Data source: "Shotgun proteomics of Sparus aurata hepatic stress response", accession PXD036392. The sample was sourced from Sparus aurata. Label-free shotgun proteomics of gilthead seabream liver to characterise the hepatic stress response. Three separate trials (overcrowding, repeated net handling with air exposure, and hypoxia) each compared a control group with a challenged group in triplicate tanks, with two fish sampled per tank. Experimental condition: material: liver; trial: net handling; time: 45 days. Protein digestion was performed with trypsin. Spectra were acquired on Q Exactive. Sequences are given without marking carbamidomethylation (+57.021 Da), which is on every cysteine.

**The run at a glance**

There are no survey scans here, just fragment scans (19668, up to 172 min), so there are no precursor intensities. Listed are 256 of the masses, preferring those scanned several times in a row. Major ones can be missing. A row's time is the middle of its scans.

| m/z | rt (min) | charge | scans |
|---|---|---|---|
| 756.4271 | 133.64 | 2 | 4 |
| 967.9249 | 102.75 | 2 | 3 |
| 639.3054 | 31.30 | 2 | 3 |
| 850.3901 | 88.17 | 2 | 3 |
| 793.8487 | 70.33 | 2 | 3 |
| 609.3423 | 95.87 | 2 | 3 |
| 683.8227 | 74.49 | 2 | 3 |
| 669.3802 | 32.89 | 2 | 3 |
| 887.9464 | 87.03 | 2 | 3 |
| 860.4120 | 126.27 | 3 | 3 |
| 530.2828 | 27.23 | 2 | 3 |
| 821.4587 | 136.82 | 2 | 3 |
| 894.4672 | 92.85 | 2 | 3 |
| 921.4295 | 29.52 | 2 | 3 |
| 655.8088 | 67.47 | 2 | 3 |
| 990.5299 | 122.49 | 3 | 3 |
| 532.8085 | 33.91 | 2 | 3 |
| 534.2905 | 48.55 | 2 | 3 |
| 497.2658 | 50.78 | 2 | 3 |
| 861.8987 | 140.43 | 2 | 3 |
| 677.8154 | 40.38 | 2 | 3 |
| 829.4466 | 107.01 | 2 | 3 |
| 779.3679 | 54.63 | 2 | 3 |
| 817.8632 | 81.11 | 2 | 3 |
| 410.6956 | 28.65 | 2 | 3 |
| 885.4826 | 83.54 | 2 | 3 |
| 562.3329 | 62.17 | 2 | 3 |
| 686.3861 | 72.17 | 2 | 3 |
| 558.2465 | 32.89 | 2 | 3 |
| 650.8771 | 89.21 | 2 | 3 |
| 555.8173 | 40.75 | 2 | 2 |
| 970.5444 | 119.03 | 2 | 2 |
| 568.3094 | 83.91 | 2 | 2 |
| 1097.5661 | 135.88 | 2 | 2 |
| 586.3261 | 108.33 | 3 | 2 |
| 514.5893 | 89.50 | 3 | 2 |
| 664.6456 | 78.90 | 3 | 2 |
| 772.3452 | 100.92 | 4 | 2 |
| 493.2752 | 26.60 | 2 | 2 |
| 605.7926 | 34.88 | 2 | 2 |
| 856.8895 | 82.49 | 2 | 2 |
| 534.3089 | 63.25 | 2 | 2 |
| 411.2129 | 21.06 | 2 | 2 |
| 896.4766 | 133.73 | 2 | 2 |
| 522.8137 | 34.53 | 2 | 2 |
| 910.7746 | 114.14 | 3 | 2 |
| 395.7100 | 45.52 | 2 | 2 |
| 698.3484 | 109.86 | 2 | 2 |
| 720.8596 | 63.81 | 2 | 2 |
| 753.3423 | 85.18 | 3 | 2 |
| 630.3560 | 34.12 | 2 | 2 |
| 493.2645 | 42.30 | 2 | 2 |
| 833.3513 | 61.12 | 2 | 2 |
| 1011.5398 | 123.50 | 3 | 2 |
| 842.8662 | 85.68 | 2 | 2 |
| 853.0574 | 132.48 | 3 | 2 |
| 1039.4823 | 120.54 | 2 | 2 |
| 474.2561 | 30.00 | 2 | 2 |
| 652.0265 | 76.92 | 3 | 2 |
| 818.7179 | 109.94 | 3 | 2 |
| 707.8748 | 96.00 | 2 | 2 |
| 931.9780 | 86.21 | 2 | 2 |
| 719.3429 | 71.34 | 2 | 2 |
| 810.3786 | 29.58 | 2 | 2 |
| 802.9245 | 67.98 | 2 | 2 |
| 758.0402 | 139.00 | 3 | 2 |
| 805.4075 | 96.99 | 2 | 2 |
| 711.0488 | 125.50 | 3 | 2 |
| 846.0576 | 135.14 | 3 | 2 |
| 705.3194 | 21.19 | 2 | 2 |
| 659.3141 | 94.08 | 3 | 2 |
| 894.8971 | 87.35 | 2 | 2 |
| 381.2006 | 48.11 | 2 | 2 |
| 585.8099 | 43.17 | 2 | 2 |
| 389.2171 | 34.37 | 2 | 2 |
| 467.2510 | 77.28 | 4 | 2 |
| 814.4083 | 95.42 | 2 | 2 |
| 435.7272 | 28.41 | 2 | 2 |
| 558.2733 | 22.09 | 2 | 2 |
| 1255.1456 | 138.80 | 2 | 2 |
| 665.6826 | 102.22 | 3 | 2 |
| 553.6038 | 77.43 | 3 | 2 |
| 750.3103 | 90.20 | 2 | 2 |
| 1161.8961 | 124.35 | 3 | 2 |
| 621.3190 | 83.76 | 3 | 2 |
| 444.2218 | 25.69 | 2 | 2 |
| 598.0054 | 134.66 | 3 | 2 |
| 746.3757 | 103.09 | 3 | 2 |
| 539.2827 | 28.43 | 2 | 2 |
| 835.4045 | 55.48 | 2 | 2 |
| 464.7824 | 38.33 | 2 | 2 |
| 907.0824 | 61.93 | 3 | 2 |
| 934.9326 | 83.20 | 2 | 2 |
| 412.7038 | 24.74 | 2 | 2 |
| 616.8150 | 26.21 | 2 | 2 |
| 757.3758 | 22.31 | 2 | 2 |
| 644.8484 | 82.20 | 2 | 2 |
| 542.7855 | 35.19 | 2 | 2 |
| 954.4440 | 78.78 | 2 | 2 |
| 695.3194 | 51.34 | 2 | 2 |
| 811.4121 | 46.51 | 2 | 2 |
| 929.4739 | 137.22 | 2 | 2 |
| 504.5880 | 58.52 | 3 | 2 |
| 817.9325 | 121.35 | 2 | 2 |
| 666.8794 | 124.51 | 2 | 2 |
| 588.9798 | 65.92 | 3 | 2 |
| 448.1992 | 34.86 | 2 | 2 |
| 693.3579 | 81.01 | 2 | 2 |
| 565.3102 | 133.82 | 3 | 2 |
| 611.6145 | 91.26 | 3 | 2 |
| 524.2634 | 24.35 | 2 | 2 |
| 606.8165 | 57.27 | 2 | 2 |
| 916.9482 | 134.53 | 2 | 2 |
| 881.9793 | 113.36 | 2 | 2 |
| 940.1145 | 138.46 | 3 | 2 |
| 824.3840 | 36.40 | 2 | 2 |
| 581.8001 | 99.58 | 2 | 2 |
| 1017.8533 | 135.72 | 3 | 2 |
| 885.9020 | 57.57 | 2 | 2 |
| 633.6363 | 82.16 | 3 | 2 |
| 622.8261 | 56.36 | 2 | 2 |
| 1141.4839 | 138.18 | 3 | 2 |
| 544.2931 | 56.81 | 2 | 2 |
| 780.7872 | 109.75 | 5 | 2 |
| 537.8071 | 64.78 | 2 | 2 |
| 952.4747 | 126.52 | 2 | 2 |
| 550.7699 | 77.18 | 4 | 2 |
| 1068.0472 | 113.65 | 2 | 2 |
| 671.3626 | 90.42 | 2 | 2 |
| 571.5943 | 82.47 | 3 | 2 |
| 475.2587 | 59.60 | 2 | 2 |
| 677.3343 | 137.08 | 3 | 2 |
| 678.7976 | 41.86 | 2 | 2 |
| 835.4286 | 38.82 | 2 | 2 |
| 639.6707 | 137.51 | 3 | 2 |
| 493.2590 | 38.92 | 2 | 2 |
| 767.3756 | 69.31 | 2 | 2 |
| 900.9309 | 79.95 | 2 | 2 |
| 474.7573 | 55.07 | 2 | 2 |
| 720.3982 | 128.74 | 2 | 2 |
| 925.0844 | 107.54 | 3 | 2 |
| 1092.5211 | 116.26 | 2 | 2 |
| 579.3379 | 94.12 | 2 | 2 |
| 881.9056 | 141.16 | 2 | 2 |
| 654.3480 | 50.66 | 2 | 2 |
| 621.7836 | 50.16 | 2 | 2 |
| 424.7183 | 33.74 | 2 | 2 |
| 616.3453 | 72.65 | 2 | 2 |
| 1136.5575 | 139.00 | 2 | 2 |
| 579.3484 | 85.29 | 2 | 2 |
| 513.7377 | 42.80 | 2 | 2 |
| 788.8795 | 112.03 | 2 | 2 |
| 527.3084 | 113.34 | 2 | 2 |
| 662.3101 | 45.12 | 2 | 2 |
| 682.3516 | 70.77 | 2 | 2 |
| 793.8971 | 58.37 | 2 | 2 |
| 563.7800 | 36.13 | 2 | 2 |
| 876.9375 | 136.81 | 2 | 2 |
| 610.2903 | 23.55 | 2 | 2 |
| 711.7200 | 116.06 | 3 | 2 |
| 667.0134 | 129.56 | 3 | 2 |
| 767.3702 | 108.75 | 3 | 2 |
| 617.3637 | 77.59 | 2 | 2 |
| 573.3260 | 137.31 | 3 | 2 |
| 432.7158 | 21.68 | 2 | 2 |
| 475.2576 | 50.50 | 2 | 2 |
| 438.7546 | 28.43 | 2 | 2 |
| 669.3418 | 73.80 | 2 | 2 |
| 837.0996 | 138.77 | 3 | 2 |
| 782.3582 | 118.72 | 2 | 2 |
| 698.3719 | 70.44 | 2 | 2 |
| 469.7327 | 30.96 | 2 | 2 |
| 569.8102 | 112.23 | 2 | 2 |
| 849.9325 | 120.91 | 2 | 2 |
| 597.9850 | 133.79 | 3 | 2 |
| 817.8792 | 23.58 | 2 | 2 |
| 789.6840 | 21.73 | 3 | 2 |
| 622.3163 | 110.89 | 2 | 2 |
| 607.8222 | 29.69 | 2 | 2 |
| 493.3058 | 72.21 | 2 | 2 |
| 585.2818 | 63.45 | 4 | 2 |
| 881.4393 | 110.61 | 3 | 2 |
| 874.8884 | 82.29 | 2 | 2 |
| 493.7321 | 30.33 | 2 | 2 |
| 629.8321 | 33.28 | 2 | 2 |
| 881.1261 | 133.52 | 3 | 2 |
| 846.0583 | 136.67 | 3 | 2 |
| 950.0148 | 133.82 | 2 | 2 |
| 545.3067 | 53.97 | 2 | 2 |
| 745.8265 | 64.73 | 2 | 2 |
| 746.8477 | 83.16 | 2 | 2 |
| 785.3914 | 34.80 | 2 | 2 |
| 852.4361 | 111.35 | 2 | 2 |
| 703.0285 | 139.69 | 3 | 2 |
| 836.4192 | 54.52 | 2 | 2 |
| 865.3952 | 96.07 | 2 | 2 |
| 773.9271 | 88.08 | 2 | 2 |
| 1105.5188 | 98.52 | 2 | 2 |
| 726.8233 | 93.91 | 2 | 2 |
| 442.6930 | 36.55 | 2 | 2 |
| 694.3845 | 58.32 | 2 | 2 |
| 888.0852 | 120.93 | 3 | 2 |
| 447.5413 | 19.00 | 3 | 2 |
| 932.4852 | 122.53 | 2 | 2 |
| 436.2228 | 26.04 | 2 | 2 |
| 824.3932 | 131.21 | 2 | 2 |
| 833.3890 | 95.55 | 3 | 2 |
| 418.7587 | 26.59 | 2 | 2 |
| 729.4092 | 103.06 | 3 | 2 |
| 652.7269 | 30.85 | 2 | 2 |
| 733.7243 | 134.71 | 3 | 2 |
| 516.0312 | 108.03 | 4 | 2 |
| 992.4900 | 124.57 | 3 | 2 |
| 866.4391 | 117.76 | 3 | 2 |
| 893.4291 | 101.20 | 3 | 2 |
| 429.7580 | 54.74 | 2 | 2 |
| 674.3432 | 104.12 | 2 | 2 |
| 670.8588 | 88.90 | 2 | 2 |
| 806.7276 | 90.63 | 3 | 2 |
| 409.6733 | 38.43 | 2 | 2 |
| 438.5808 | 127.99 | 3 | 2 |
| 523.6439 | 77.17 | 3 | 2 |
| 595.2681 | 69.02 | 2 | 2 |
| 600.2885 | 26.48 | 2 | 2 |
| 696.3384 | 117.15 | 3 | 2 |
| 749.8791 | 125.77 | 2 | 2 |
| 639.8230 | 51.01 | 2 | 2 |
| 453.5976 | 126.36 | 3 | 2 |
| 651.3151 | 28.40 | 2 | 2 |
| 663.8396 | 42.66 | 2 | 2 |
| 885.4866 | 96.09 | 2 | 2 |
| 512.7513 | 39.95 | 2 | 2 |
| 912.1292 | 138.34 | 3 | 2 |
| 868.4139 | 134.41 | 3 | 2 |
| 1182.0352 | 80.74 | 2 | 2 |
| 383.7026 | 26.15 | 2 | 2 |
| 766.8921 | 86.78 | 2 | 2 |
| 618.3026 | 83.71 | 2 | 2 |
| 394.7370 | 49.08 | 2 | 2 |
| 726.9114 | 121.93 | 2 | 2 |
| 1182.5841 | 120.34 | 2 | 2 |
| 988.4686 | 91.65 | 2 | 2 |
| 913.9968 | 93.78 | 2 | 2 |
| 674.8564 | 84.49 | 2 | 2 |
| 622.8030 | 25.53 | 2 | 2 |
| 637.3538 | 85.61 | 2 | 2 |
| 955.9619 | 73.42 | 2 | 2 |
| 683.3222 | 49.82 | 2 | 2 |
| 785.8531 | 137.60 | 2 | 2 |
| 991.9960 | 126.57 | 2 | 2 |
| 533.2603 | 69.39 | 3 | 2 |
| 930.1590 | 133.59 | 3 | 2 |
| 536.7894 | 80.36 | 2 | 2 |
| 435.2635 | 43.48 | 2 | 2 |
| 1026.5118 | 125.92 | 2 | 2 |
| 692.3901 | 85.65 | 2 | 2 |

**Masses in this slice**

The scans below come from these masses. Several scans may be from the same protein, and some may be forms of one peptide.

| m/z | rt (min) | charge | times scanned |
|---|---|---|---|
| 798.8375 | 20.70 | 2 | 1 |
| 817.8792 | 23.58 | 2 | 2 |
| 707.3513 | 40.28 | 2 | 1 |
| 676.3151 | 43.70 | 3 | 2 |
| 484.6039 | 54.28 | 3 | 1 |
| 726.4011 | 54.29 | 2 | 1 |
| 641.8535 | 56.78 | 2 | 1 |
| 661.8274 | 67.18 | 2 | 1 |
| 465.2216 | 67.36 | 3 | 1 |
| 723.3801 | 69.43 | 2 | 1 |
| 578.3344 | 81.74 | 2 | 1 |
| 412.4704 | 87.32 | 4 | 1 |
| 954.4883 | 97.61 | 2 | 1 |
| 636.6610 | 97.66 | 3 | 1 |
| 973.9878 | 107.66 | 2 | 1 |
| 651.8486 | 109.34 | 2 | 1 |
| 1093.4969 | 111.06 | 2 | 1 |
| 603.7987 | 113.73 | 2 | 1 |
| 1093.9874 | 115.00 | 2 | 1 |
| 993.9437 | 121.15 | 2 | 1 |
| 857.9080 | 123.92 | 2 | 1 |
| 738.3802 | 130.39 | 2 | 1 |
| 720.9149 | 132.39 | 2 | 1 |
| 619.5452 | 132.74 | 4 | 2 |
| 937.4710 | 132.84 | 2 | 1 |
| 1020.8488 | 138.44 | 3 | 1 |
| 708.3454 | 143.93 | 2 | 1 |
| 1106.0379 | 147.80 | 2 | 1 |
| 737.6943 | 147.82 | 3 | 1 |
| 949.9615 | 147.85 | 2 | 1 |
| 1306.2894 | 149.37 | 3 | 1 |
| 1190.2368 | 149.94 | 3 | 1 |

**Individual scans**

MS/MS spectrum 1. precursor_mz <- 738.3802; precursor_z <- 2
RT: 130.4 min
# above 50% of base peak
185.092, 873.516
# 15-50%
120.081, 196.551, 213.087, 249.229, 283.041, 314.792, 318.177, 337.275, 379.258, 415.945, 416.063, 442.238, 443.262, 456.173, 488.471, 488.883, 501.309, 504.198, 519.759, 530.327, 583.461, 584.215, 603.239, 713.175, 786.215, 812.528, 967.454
Assigned peaks:
y3	318.177
y5	530.327
y8	873.516
b2	213.087
b4	456.173
b5	603.239
a2	185.092
internal PFVV	443.262
F immonium	120.081
Shortlist: {"DPENFPFVVLGNK": "fairly high, 90%"}
Source protein: RAB7a, member RAS oncogene family (RAB7A, A0A671VE81)

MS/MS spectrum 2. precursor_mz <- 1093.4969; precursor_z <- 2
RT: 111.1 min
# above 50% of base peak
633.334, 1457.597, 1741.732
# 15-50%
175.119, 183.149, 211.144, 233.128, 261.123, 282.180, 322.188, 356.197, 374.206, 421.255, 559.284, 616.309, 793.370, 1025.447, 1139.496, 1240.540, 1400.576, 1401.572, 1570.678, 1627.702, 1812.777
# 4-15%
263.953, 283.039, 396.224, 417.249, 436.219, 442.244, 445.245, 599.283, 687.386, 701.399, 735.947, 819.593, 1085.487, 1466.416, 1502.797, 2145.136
Assigned peaks:
y1	175.119
y2	322.188
y3	421.255
y5	633.334
y6	793.370
y8	1025.447
y9	1139.496
y10	1240.540
y11	1400.576
y12	1457.597
y13	1570.678
y14	1627.702
y15	1741.732
y16	1812.777
b2	261.123
b3	374.206
b4	445.245
b5	559.284
b6	616.309
b3-H2O	356.197
b6-NH3	599.283
a2	233.128
a4	417.249
internal PI-CO	183.149
internal PI	211.144
internal PIA	282.180
internal PIAN	396.224
y11 isotope	1401.572
Shortlist: {"YPIANGLGCTNTMCPDVFR": "high, 99%"}
Source protein: Alanine--glyoxylate aminotransferase 2, mitochondrial (AGXT2, A0A671W0F8)

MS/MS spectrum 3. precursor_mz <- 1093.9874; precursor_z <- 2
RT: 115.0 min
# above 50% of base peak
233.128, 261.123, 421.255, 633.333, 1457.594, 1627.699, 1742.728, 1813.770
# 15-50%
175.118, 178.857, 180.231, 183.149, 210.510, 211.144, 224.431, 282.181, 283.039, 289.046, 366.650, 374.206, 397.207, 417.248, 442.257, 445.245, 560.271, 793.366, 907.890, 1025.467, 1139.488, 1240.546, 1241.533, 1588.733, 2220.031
Against scan 2, this peptide measures about 0.98 Da heavier. The peaks in common include that scan's y1, y3, y5, y6, y9, y10, y12 and y14. Moved by the same mass: that scan's b5 to 560.271, y15 to 1742.728, y16 to 1813.770.
Assigned peaks:
y1	175.118
y3	421.255
y5	633.333
y6	793.366
y9	1139.488
y10	1240.546
y12	1457.594
y14	1627.699
y15	1742.728
y16	1813.770
b2	261.123
b3	374.206
b4	445.245
b5	560.271
a2	233.128
a4	417.248
internal PI-CO	183.149
internal PI	211.144
internal PIA	282.181
internal PIAN[+0.9840]	397.207
Shortlist: {"YPIAN[+0.9840]GLGCTNTMCPDVFR": "high, 99%"}
Source protein: Alanine--glyoxylate aminotransferase 2, mitochondrial (AGXT2, A0A671W0F8)

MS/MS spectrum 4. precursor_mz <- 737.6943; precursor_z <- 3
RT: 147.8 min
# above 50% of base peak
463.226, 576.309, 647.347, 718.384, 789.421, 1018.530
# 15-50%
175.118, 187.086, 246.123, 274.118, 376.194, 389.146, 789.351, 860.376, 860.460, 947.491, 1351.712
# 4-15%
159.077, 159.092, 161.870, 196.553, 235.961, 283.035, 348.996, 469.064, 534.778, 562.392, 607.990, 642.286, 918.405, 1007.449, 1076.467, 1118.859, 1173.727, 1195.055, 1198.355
Assigned peaks:
y1	175.118
y3	376.194
y4	463.226
y5	576.309
y6	647.347
y7	718.384
y8	789.421
y9	860.460
y10	947.491
y11	1018.530
b2	274.118
b3	389.146
b8	860.376
b9	1007.449
b6-H2O	642.286
b10-H2O	1076.467
a2	246.123
internal AS	159.077
W immonium	159.092
Shortlist: {"SWDSLAEAFSVASAAAALSSNR": "high, 99%"}
Source protein: Dolichyl-diphosphooligosaccharide--protein glycosyltransferase subunit 2 (RPN2, A0A671Z421)

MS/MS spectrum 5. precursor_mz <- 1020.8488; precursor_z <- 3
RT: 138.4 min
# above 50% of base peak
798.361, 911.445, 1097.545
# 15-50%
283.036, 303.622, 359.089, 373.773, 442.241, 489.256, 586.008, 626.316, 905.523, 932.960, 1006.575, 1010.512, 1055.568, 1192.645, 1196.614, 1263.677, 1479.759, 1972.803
Assigned peaks:
y3	489.256
y4	626.316
y6	798.361
y7	911.445
y8	1010.512
y9	1097.545
y10	1196.614
b8	905.523
b9	1006.575
b10	1192.645
b11	1263.677
b13	1479.759
b17++	932.960
Shortlist: {"[-17.0265]-QVLTQRPVTWATDADQAVSVIGDHQWR": "fairly high, 90%"}
Source protein: Galactocerebrosidase (GALC, A0A671XEL4)

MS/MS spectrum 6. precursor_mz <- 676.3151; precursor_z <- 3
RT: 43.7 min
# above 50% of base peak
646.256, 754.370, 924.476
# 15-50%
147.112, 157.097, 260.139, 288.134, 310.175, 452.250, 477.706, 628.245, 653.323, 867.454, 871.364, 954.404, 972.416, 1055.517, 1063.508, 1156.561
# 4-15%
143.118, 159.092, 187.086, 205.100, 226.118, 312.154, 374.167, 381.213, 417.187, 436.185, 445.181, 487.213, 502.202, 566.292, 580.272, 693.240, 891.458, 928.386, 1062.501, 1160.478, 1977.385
Assigned peaks:
y1	147.112
y2	310.175
y3	381.213
y4	452.250
y5	566.292
y6	653.323
y7	754.370
y8	867.454
y9	924.476
y10	1055.517
y11	1156.561
b4	445.181
b5	502.202
b7	646.256
b9	871.364
b9++	436.185
b10	972.416
b12	1160.478
b7-H2O	628.245
b10-H2O	954.404
b10-H2O++	477.706
a4	417.187
internal PQ	226.118
internal TSNA	374.167
Shortlist: {"GSYHGGSPQTMGLTSNAAYK": "high, 99%"}
Source protein: Alanine--glyoxylate aminotransferase 2, mitochondrial (AGXT2, A0A671W0F8)

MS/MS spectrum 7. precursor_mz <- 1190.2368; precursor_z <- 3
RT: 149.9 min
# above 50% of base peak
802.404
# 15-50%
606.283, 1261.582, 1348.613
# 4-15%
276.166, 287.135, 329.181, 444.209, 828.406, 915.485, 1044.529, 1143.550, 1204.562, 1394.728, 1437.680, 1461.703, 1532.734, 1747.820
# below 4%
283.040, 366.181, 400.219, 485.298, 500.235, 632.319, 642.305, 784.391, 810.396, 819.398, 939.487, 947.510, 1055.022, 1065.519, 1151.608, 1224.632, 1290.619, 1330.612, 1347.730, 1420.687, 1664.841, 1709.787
Assigned peaks:
y2	276.166
y5	606.283
y7	802.404
y8	915.485
y9	1044.529
y10	1204.562
y11	1261.582
y12	1348.613
y13	1461.703
y14	1532.734
y16	1747.820
y26++	1420.687
b3	329.181
b4	444.209
b6	642.305
b8	828.406
b11	1143.550
b12	1290.619
b13	1437.680
y7-H2O	784.391
y12-H2O	1330.612
b8-H2O	810.396
internal SQA	287.135
internal FFA	366.181
internal ISQA	400.219
internal PTSVD	500.235
Shortlist: {"SQLDPTSVDSLFFAAEISQAISGCEIPVSNETR": "high, 99%"}
Source protein: Dolichyl-diphosphooligosaccharide--protein glycosyltransferase subunit 2 (RPN2, A0A671Z421)

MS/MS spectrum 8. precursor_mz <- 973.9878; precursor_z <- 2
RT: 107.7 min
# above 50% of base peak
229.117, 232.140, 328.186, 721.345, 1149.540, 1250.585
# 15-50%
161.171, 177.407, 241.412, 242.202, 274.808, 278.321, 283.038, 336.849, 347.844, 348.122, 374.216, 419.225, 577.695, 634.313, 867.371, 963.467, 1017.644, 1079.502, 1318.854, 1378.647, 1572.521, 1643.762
Assigned peaks:
y4	419.225
y6	634.313
y7	721.345
y9	963.467
y11	1149.540
y12	1250.585
y13	1378.647
b2	229.117
b3	328.186
Shortlist: {"LDVLQQTADEISSQTGNK": "high, 99%"}
Source protein: 2,4-dienoyl-CoA reductase [(3E)-enoyl-CoA-producing], mitochondrial (DECR1, A0A671UXB6)

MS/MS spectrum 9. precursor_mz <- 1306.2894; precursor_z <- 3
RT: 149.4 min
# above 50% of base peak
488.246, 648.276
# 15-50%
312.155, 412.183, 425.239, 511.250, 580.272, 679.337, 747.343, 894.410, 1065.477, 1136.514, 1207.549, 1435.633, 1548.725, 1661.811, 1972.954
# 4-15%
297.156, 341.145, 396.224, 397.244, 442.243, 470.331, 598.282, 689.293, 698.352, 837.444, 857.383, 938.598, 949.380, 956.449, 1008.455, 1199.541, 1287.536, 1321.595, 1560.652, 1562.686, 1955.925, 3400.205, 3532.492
Assigned peaks:
y4	488.246
y5	648.276
y6	747.343
y7	894.410
y8	1008.455
y9	1065.477
y10	1136.514
y11	1207.549
y12	1321.595
y13	1435.633
y14	1548.725
y15	1661.811
y18	1972.954
b3	341.145
b4	412.183
b5	511.250
b6	598.282
b8	857.383
b9	956.449
b11	1199.541
b14	1560.652
y18-NH3	1955.925
b6-H2O	580.272
b7-H2O	679.337
internal PQA	297.156
internal PDV	312.155
internal PQAV	396.224
internal LPDV	425.239
Shortlist: {"DPQAVSVCVDQMETLTGLPDVIINNAAGNFVCPSER": "high, 99%"}
Source protein: 2,4-dienoyl-CoA reductase [(3E)-enoyl-CoA-producing], mitochondrial (DECR1, A0A671UXB6)

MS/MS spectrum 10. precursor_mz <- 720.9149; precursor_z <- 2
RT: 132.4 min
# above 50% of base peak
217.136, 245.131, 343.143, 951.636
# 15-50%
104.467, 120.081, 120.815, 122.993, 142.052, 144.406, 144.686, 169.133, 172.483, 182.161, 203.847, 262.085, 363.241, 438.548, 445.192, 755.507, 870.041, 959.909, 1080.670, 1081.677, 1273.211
Assigned peaks:
y7	755.507
y9	951.636
y10	1080.670
b2	262.085
b3-H2O	343.143
y10 isotope	1081.677
Shortlist: {"CTVEPVAGLLLLR": "fairly high, 90%"}
Source protein: Desmoplakin (DSP, A0A671Y523)

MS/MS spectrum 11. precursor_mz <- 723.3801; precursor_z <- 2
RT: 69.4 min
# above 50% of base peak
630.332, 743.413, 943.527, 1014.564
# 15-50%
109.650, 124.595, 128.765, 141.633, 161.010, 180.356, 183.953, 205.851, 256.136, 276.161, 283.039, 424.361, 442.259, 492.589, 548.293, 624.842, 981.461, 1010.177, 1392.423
Assigned peaks:
y5	630.332
y6	743.413
y8	943.527
y9	1014.564
Shortlist: {"LGCTASLLNNNIR": "fairly high, 90%"}
Source protein: long-chain-fatty-acid--CoA ligase (LOC115579707, A0A671XXF9)

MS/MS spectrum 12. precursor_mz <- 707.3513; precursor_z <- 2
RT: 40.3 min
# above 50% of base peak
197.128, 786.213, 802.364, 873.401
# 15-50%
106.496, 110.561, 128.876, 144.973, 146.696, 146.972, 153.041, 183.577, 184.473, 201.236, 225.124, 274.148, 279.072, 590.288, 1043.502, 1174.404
Assigned peaks:
y5	590.288
y7	802.364
y8	873.401
y10	1043.502
b2-NH3	225.124
Shortlist: {"QLEGIAPDSEQAR": "fairly high, 90%"}
Source protein: Desmoplakin (DSP, A0A671Y523)

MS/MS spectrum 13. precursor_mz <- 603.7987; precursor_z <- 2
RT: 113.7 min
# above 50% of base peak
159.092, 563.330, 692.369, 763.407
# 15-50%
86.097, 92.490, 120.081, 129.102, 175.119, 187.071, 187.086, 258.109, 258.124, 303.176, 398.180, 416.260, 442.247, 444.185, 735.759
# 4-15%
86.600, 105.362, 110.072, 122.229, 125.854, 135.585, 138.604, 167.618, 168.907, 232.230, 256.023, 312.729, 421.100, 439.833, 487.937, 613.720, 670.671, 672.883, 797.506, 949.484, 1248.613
Assigned peaks:
y1	175.119
y2	303.176
y3	416.260
y4	563.330
y5	692.369
y6	763.407
y7	949.484
b2	187.071
b3	258.109
b4	444.185
internal AW	258.124
L/I immonium	86.097
F immonium	120.081
W immonium	159.092
Shortlist: {"ADAWAEFLQR": "high, 99%"}
Source protein: long-chain-fatty-acid--CoA ligase (LOC115579707, A0A671XXF9)

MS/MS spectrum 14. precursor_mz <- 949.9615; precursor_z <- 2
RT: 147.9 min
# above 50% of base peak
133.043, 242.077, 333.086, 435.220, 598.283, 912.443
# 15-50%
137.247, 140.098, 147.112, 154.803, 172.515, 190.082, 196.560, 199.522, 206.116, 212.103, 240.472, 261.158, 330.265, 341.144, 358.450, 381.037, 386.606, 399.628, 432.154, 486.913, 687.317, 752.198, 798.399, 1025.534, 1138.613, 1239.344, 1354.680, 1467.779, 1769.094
Assigned peaks:
y1	147.112
y2	261.158
y4	435.220
y5	598.283
y7	798.399
y8	912.443
y9	1025.534
y10	1138.613
y12	1354.680
y13	1467.779
b3	333.086
b4	432.154
C(cam) immonium	133.043
Shortlist: {"DGCVLSELINSLYSSNK": "high, 99%"}
Source protein: Transgelin (TAGLN, A0A671X4V3)

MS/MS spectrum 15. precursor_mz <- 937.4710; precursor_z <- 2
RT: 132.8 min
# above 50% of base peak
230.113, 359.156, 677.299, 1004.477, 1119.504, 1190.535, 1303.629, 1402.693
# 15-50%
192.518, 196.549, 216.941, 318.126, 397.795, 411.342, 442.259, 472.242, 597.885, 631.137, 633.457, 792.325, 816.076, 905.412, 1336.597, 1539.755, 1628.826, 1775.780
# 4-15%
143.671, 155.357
Assigned peaks:
y5	677.299
y6	792.325
y7	905.412
y8	1004.477
y9	1119.504
y10	1190.535
y11	1303.629
y12	1402.693
b2	230.113
b3	359.156
b4	472.242
Shortlist: {"TQEIVLADVIDNDSWR": "high, 99%"}
Source protein: PurE domain-containing protein (PAICS, A0A671TYT7)

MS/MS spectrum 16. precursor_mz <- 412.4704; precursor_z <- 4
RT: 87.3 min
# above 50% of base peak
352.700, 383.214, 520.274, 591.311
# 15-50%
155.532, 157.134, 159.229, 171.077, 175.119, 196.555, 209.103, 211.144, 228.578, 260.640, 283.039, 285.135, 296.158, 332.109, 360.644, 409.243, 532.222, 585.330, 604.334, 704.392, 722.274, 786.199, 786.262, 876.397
Assigned peaks:
y1	175.119
y3	383.214
y4	520.274
y4++	260.640
y5	591.311
y5++	296.158
y6	704.392
y6++	352.700
y7++	409.243
b5	532.222
internal AH	209.103
internal TDD	332.109
Shortlist: {"LSTDDLNALIAHAHR": "high, 99%"}
Source protein: MICOS complex subunit MIC60 (IMMT, A0A671VUM2)

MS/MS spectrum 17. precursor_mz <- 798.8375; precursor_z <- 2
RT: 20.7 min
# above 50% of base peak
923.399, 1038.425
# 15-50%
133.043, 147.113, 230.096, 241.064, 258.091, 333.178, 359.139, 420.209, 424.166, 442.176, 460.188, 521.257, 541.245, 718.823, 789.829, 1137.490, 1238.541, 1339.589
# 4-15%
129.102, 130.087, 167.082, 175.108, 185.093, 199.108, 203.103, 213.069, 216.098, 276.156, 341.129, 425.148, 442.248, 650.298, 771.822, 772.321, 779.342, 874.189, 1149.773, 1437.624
Assigned peaks:
y1	147.113
y2	276.156
y3	333.178
y4	420.209
y5	521.257
y6	650.298
y7	779.342
y9	923.399
y10	1038.425
y11	1137.490
y12	1238.541
y13	1339.589
y14++	718.823
b2	258.091
b3	359.139
b4	460.188
y1-H2O	129.102
y1-NH3	130.087
b3-H2O	341.129
b4-H2O	442.176
b5-H2O	541.245
a1	133.043
a2	230.096
prec-H2O++	789.829
internal TT-CO	175.108
internal TT-H2O	185.093
internal PT	199.108
internal TT	203.103
Shortlist: {"CPTTVDGSEETSGEK": "high, 99%"}
Source protein: Thiamine-triphosphatase (THTPA, A0A671VGA7)

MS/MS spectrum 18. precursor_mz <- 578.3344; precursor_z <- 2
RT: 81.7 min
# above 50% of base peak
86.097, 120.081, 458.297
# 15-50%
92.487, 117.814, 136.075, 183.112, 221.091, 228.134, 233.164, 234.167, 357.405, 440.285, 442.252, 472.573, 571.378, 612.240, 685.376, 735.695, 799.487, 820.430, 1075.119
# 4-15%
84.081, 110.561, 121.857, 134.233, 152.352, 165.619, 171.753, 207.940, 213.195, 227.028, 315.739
Assigned peaks:
y4	458.297
y5	571.378
y7	799.487
b3	228.134
y4-H2O	440.285
K-NH3 immonium	84.081
L/I immonium	86.097
Shortlist: {"GAVEEVLPTLK": "fairly high, 90%"}
Source protein: long-chain-fatty-acid--CoA ligase (LOC115579707, A0A671XXF9)

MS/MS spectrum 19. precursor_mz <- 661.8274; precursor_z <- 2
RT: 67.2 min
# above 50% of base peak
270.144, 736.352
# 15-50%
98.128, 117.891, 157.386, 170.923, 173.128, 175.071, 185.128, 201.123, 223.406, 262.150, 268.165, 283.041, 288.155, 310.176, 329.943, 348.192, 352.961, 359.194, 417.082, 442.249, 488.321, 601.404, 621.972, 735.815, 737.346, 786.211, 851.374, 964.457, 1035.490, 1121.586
Assigned peaks:
y2	310.176
y6	736.352
y7	851.374
y8	964.457
y9	1035.490
b2	175.071
b3	288.155
b4	359.194
b3-H2O	270.144
internal SL-CO	173.128
internal LA	185.128
internal SL	201.123
Shortlist: {"SSLALDPAEEYK": "high, 99%"}
Source protein: Caspase-6 (CASP6, A0A671WSW7)

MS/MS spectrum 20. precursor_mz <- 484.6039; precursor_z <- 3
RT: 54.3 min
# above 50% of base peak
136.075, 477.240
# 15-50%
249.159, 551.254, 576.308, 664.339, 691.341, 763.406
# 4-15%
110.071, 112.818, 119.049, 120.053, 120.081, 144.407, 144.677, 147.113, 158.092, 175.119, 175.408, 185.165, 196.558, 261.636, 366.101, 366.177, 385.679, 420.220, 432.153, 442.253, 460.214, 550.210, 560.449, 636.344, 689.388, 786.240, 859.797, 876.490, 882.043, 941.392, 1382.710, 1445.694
Assigned peaks:
y1	175.119
y4	420.220
y5	477.240
y6	576.308
y7	689.388
b5	551.254
b6	664.339
b7	763.406
b8	876.490
y5-NH3	460.214
a2	158.092
a6	636.344
internal IHD	366.177
H immonium	110.071
Shortlist: {"GQIHDIVLVGGSTR": "high, 99%"}
Source protein: Heat shock protein 8 (HSPA8, A0A671U983)

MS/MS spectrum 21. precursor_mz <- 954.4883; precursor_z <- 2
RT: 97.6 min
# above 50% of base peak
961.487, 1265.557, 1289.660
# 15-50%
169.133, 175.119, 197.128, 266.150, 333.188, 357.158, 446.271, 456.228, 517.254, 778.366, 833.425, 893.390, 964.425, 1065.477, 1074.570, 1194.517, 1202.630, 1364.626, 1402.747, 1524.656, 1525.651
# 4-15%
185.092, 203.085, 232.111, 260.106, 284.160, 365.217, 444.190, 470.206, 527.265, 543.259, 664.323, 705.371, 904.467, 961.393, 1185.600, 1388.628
Assigned peaks:
y1	175.119
y3	333.188
y4	446.271
y6	705.371
y7	833.425
y8	904.467
y9	961.487
y10	1074.570
y11	1202.630
y12	1289.660
y13	1402.747
b2	203.085
b12-H2O	1185.600
Shortlist: {"AMTTTLSQLGAQCVIASR": "high, 99%"}
Source protein: 2,4-dienoyl-CoA reductase [(3E)-enoyl-CoA-producing], mitochondrial (DECR1, A0A671UXB6)
Probable co-eluting peptide: VSPVCVAETADNFPGGMR/2 at m/z 953.94, with b3 284.160, y5 517.254, b5 543.259, y6 664.323, y7 778.366, y8 893.390, y9 964.425, y10 1065.477, y11 1194.517, y12 1265.557, y13 1364.626, y14 1524.656

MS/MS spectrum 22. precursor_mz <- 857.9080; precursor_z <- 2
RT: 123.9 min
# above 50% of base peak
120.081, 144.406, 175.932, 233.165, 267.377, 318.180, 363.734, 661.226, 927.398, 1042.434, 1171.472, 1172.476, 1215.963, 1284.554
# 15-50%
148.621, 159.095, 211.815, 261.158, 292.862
Assigned peaks:
y7	927.398
y8	1042.434
y9	1171.472
y10	1284.554
b2	261.158
b3	318.180
a2	233.165
F immonium	120.081
y9 isotope	1172.476
Shortlist: {"LFGLLEDYCSDQVR": "fairly high, 90%"}
Source protein: poly(ADP-ribose) glycohydrolase (pargl, A0A671YJW5)

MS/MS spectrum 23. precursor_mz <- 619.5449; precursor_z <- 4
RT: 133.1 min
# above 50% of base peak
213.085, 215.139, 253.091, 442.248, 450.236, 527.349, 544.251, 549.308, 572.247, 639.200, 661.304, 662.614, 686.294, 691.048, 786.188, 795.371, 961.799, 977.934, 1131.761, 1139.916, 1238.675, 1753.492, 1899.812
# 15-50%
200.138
Assigned peaks:
y4	450.236
y5	549.308
y7	795.371
b5	544.251
b12++	686.294
y2-H2O	200.138
Shortlist: {"TGTHFWGFQGHDVIPDMVTMAK": "low, 60%"}
Source protein: Alanine--glyoxylate aminotransferase 2, mitochondrial (AGXT2, A0A671W0F8), if the peptide is right

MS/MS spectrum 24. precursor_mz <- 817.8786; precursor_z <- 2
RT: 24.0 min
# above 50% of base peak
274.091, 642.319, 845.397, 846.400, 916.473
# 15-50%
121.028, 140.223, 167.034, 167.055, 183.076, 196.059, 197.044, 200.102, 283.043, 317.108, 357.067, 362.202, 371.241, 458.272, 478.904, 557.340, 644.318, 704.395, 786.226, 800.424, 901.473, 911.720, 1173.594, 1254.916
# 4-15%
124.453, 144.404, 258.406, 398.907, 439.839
Assigned peaks: no ion series assigned
Shortlist: unidentified

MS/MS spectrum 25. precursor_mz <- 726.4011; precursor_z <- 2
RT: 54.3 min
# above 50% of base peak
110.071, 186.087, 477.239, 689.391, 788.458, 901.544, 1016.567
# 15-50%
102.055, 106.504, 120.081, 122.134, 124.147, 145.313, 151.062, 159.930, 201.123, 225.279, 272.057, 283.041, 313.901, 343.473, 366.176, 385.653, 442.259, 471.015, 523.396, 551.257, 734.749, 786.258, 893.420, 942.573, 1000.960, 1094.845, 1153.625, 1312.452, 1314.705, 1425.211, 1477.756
Same neutral mass as scan 20, in a different charge state and at about the same time. Recurring here: that scan's b5, y5 and y7.
Assigned peaks:
y5	477.239
y7	689.391
y8	788.458
y9	901.544
y10	1016.567
y11	1153.625
b2	186.087
b5	551.257
internal IHD	366.176
H immonium	110.071
Shortlist: {"GQIHDIVLVGGSTR": "high, 99%"}
Source protein: Heat shock protein 8 (HSPA8, A0A671U983)

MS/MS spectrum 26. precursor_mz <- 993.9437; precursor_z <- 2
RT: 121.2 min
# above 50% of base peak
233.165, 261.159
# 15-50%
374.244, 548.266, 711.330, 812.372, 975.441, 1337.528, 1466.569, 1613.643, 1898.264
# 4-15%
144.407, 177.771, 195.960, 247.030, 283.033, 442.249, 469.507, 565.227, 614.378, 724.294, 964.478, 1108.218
Assigned peaks:
y5	548.266
y6	711.330
y7	812.372
y8	975.441
y11	1337.528
y12	1466.569
y13	1613.643
b2	261.159
b3	374.244
a2	233.165
Shortlist: {"FLLFEDSCYTYSQADK": "high, 99%"}
Source protein: long-chain-fatty-acid--CoA ligase (LOC115579707, A0A671XXF9)

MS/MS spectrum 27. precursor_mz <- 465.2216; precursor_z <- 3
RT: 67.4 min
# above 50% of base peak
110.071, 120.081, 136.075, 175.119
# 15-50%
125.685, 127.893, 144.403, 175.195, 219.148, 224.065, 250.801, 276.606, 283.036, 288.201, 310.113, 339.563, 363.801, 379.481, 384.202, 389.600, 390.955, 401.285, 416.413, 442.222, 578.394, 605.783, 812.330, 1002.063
Assigned peaks:
y1	175.119
y2	288.201
y3	401.285
b3	310.113
H immonium	110.071
F immonium	120.081
Y immonium	136.075
Shortlist: {"GDHYFNSGDLLR": "fairly high, 90%"}
Source protein: long-chain-fatty-acid--CoA ligase (LOC115579707, A0A671XXF9)

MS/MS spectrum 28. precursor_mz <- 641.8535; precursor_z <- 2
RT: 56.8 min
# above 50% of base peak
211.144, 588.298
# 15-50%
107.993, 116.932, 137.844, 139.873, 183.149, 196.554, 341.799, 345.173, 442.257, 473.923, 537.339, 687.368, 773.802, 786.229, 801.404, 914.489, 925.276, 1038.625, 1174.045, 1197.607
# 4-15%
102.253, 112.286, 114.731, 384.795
Assigned peaks: no ion series assigned
Shortlist: unknown

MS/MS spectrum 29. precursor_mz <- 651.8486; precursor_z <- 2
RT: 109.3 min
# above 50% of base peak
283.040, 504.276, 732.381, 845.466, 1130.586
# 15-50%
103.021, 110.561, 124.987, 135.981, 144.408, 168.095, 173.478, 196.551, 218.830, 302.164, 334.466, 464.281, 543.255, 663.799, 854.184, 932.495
Assigned peaks:
y4	504.276
y6	732.381
y7	845.466
y8	932.495
Shortlist: {"ELQSIIDEISR": "fairly high, 90%"}
Source protein: Desmoplakin (DSP, A0A671Y523)

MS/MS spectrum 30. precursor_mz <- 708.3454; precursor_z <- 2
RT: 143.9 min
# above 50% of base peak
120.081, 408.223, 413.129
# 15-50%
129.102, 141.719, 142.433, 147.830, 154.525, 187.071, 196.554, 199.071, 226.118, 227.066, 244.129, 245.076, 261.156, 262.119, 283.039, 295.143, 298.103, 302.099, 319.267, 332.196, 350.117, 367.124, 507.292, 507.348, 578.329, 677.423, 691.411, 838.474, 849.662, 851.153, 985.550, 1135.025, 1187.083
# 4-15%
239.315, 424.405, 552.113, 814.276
Assigned peaks:
y2	261.156
y3	408.223
y4	507.292
y5	578.329
y6	691.411
y7	838.474
y8	985.550
b2	245.076
y1-H2O	129.102
y2-NH3	244.129
b2-H2O	227.066
b3-H2O	298.103
b4-H2O	413.129
internal DA	187.071
internal FN	262.119
internal FF	295.143
internal DAD	302.099
internal FLA	332.196
F immonium	120.081
Shortlist: {"EDADFFLAVFNK": "high, 99%"}
Source protein: Alanine--glyoxylate aminotransferase 2, mitochondrial (AGXT2, A0A671W0F8)

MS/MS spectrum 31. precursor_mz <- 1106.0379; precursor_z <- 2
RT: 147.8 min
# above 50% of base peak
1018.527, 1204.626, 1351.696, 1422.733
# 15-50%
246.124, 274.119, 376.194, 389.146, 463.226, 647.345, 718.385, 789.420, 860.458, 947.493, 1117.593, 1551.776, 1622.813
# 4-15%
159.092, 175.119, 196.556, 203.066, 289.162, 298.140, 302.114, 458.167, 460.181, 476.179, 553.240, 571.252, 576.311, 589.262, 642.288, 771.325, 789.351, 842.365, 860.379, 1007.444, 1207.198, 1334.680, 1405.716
Same neutral mass as scan 4, at another charge and at about the same time. Shared peaks include scan 4's y4, y5, y6, y7, y8, y9, y10 and y11.
Assigned peaks:
y1	175.119
y2	289.162
y3	376.194
y4	463.226
y5	576.311
y6	647.345
y7	718.385
y8	789.420
y9	860.458
y10	947.493
y11	1018.527
y12	1117.593
y13	1204.626
y14	1351.696
y15	1422.733
y16	1551.776
y17	1622.813
b2	274.119
b3	389.146
b4	476.179
b5	589.262
b8	860.379
b9	1007.444
y14-NH3	1334.680
y15-NH3	1405.716
b4-H2O	458.167
b5-H2O	571.252
b6-H2O	642.288
b7-H2O	771.325
b8-H2O	842.365
a2	246.124
internal DS	203.066
internal WD	302.114
W immonium	159.092
Shortlist: {"SWDSLAEAFSVASAAAALSSNR": "high, 99%"}
Source protein: Dolichyl-diphosphooligosaccharide--protein glycosyltransferase subunit 2 (RPN2, A0A671Z421)

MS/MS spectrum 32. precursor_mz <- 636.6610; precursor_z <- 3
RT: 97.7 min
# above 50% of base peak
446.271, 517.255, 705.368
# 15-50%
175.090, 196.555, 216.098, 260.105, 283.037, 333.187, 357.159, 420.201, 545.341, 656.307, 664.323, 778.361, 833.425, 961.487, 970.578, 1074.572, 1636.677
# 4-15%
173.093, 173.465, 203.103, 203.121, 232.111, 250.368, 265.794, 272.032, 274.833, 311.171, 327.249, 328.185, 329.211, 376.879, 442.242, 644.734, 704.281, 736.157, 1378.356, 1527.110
The same neutral mass as scan 21, at another charge and at about the same time. Recurring here: that scan's y3, y4, y6, y7, y9 and y10.
Assigned peaks:
y3	333.187
y4	446.271
y5	545.341
y6	705.368
y7	833.425
y9	961.487
y10	1074.572
a2	175.090
Shortlist: {"AMTTTLSQLGAQCVIASR": "fairly high, 90%"}
Source protein: 2,4-dienoyl-CoA reductase [(3E)-enoyl-CoA-producing], mitochondrial (DECR1, A0A671UXB6)
Probable co-eluting peptide: VSPVCVAETADNFPGGMR/3 at m/z 636.30, with y4 420.201, y5 517.255, y6 664.323, y7 778.361

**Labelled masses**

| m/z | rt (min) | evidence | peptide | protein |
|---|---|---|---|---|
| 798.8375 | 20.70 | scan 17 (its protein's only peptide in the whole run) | CPTTVDGSEETSGEK | THTPA (rests on one peptide) |
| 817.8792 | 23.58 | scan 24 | no label | - |
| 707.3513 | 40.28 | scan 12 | QLEGIAPDSEQAR | DSP |
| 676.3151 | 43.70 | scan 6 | GSYHGGSPQTMGLTSNAAYK | AGXT2 |
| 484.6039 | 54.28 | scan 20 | GQIHDIVLVGGSTR | HSPA8 |
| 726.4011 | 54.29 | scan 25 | GQIHDIVLVGGSTR | HSPA8 |
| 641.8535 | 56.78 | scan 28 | no label | - |
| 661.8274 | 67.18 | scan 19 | SSLALDPAEEYK | CASP6 |
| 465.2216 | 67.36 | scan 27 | GDHYFNSGDLLR | long-chain-fatty-acid--CoA ligase (A0A671XXF9) |
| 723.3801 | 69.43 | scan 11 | LGCTASLLNNNIR | long-chain-fatty-acid--CoA ligase (A0A671XXF9) |
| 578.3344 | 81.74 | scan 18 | GAVEEVLPTLK | long-chain-fatty-acid--CoA ligase (A0A671XXF9) |
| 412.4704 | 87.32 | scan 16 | LSTDDLNALIAHAHR | IMMT |
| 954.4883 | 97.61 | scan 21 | AMTTTLSQLGAQCVIASR | DECR1 |
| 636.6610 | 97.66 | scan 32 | AMTTTLSQLGAQCVIASR | DECR1 |
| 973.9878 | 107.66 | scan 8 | LDVLQQTADEISSQTGNK | DECR1 |
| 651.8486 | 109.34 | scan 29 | ELQSIIDEISR | DSP |
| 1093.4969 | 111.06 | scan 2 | YPIANGLGCTNTMCPDVFR | AGXT2 |
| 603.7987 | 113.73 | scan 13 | ADAWAEFLQR | long-chain-fatty-acid--CoA ligase (A0A671XXF9) |
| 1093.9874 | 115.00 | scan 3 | YPIAN[+0.9840]GLGCTNTMCPDVFR | AGXT2 |
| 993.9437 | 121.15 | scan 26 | FLLFEDSCYTYSQADK | long-chain-fatty-acid--CoA ligase (A0A671XXF9) |
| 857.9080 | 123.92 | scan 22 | LFGLLEDYCSDQVR | pargl |
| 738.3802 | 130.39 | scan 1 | DPENFPFVVLGNK | RAB7A |
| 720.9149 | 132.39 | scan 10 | CTVEPVAGLLLLR | DSP |
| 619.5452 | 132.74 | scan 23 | TGTHFWGFQGHDVIPDMVTMAK (uncertain) | AGXT2, if the peptide is right |
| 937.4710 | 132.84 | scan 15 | TQEIVLADVIDNDSWR | PAICS |
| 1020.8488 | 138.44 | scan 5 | [-17.0265]-QVLTQRPVTWATDADQAVSVIGDHQWR | GALC |
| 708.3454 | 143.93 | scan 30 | EDADFFLAVFNK | AGXT2 |
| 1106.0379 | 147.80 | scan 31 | SWDSLAEAFSVASAAAALSSNR | RPN2 |
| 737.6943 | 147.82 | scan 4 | SWDSLAEAFSVASAAAALSSNR | RPN2 |
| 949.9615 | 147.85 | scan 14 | DGCVLSELINSLYSSNK | TAGLN |
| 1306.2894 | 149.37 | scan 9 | DPQAVSVCVDQMETLTGLPDVIINNAAGNFVCPSER | DECR1 |
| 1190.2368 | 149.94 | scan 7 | SQLDPTSVDSLFFAAEISQAISGCEIPVSNETR | RPN2 |

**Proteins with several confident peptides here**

- Scans 2, 3, 6 and 30: 3 peptides of Alanine--glyoxylate aminotransferase 2, mitochondrial (AGXT2, A0A671W0F8). These scans cover residues 200-238 and 496-507 of its 516 residues. Scan 23 may belong here too.
- Scans 4, 7 and 31: 2 peptides of Dolichyl-diphosphooligosaccharide--protein glycosyltransferase subunit 2 (RPN2, A0A671Z421). These scans cover residues 77-109 and 245-266 of its 653 residues.
- Scans 8, 9, 21 and 32: 3 peptides of 2,4-dienoyl-CoA reductase [(3E)-enoyl-CoA-producing], mitochondrial (DECR1, A0A671UXB6). These scans cover residues 67-84, 86-103 and 113-148 of its 328 residues.
- Scans 10, 12 and 29: 3 peptides of Desmoplakin (DSP, A0A671Y523). These scans cover residues 270-280, 736-748 and 2032-2044 of its 2715 residues.
- Scans 11, 13, 18, 26 and 27: 5 peptides of long-chain-fatty-acid--CoA ligase (LOC115579707, A0A671XXF9). These scans cover residues 73-88, 129-141, 165-175, 345-354 and 459-470 of its 621 residues.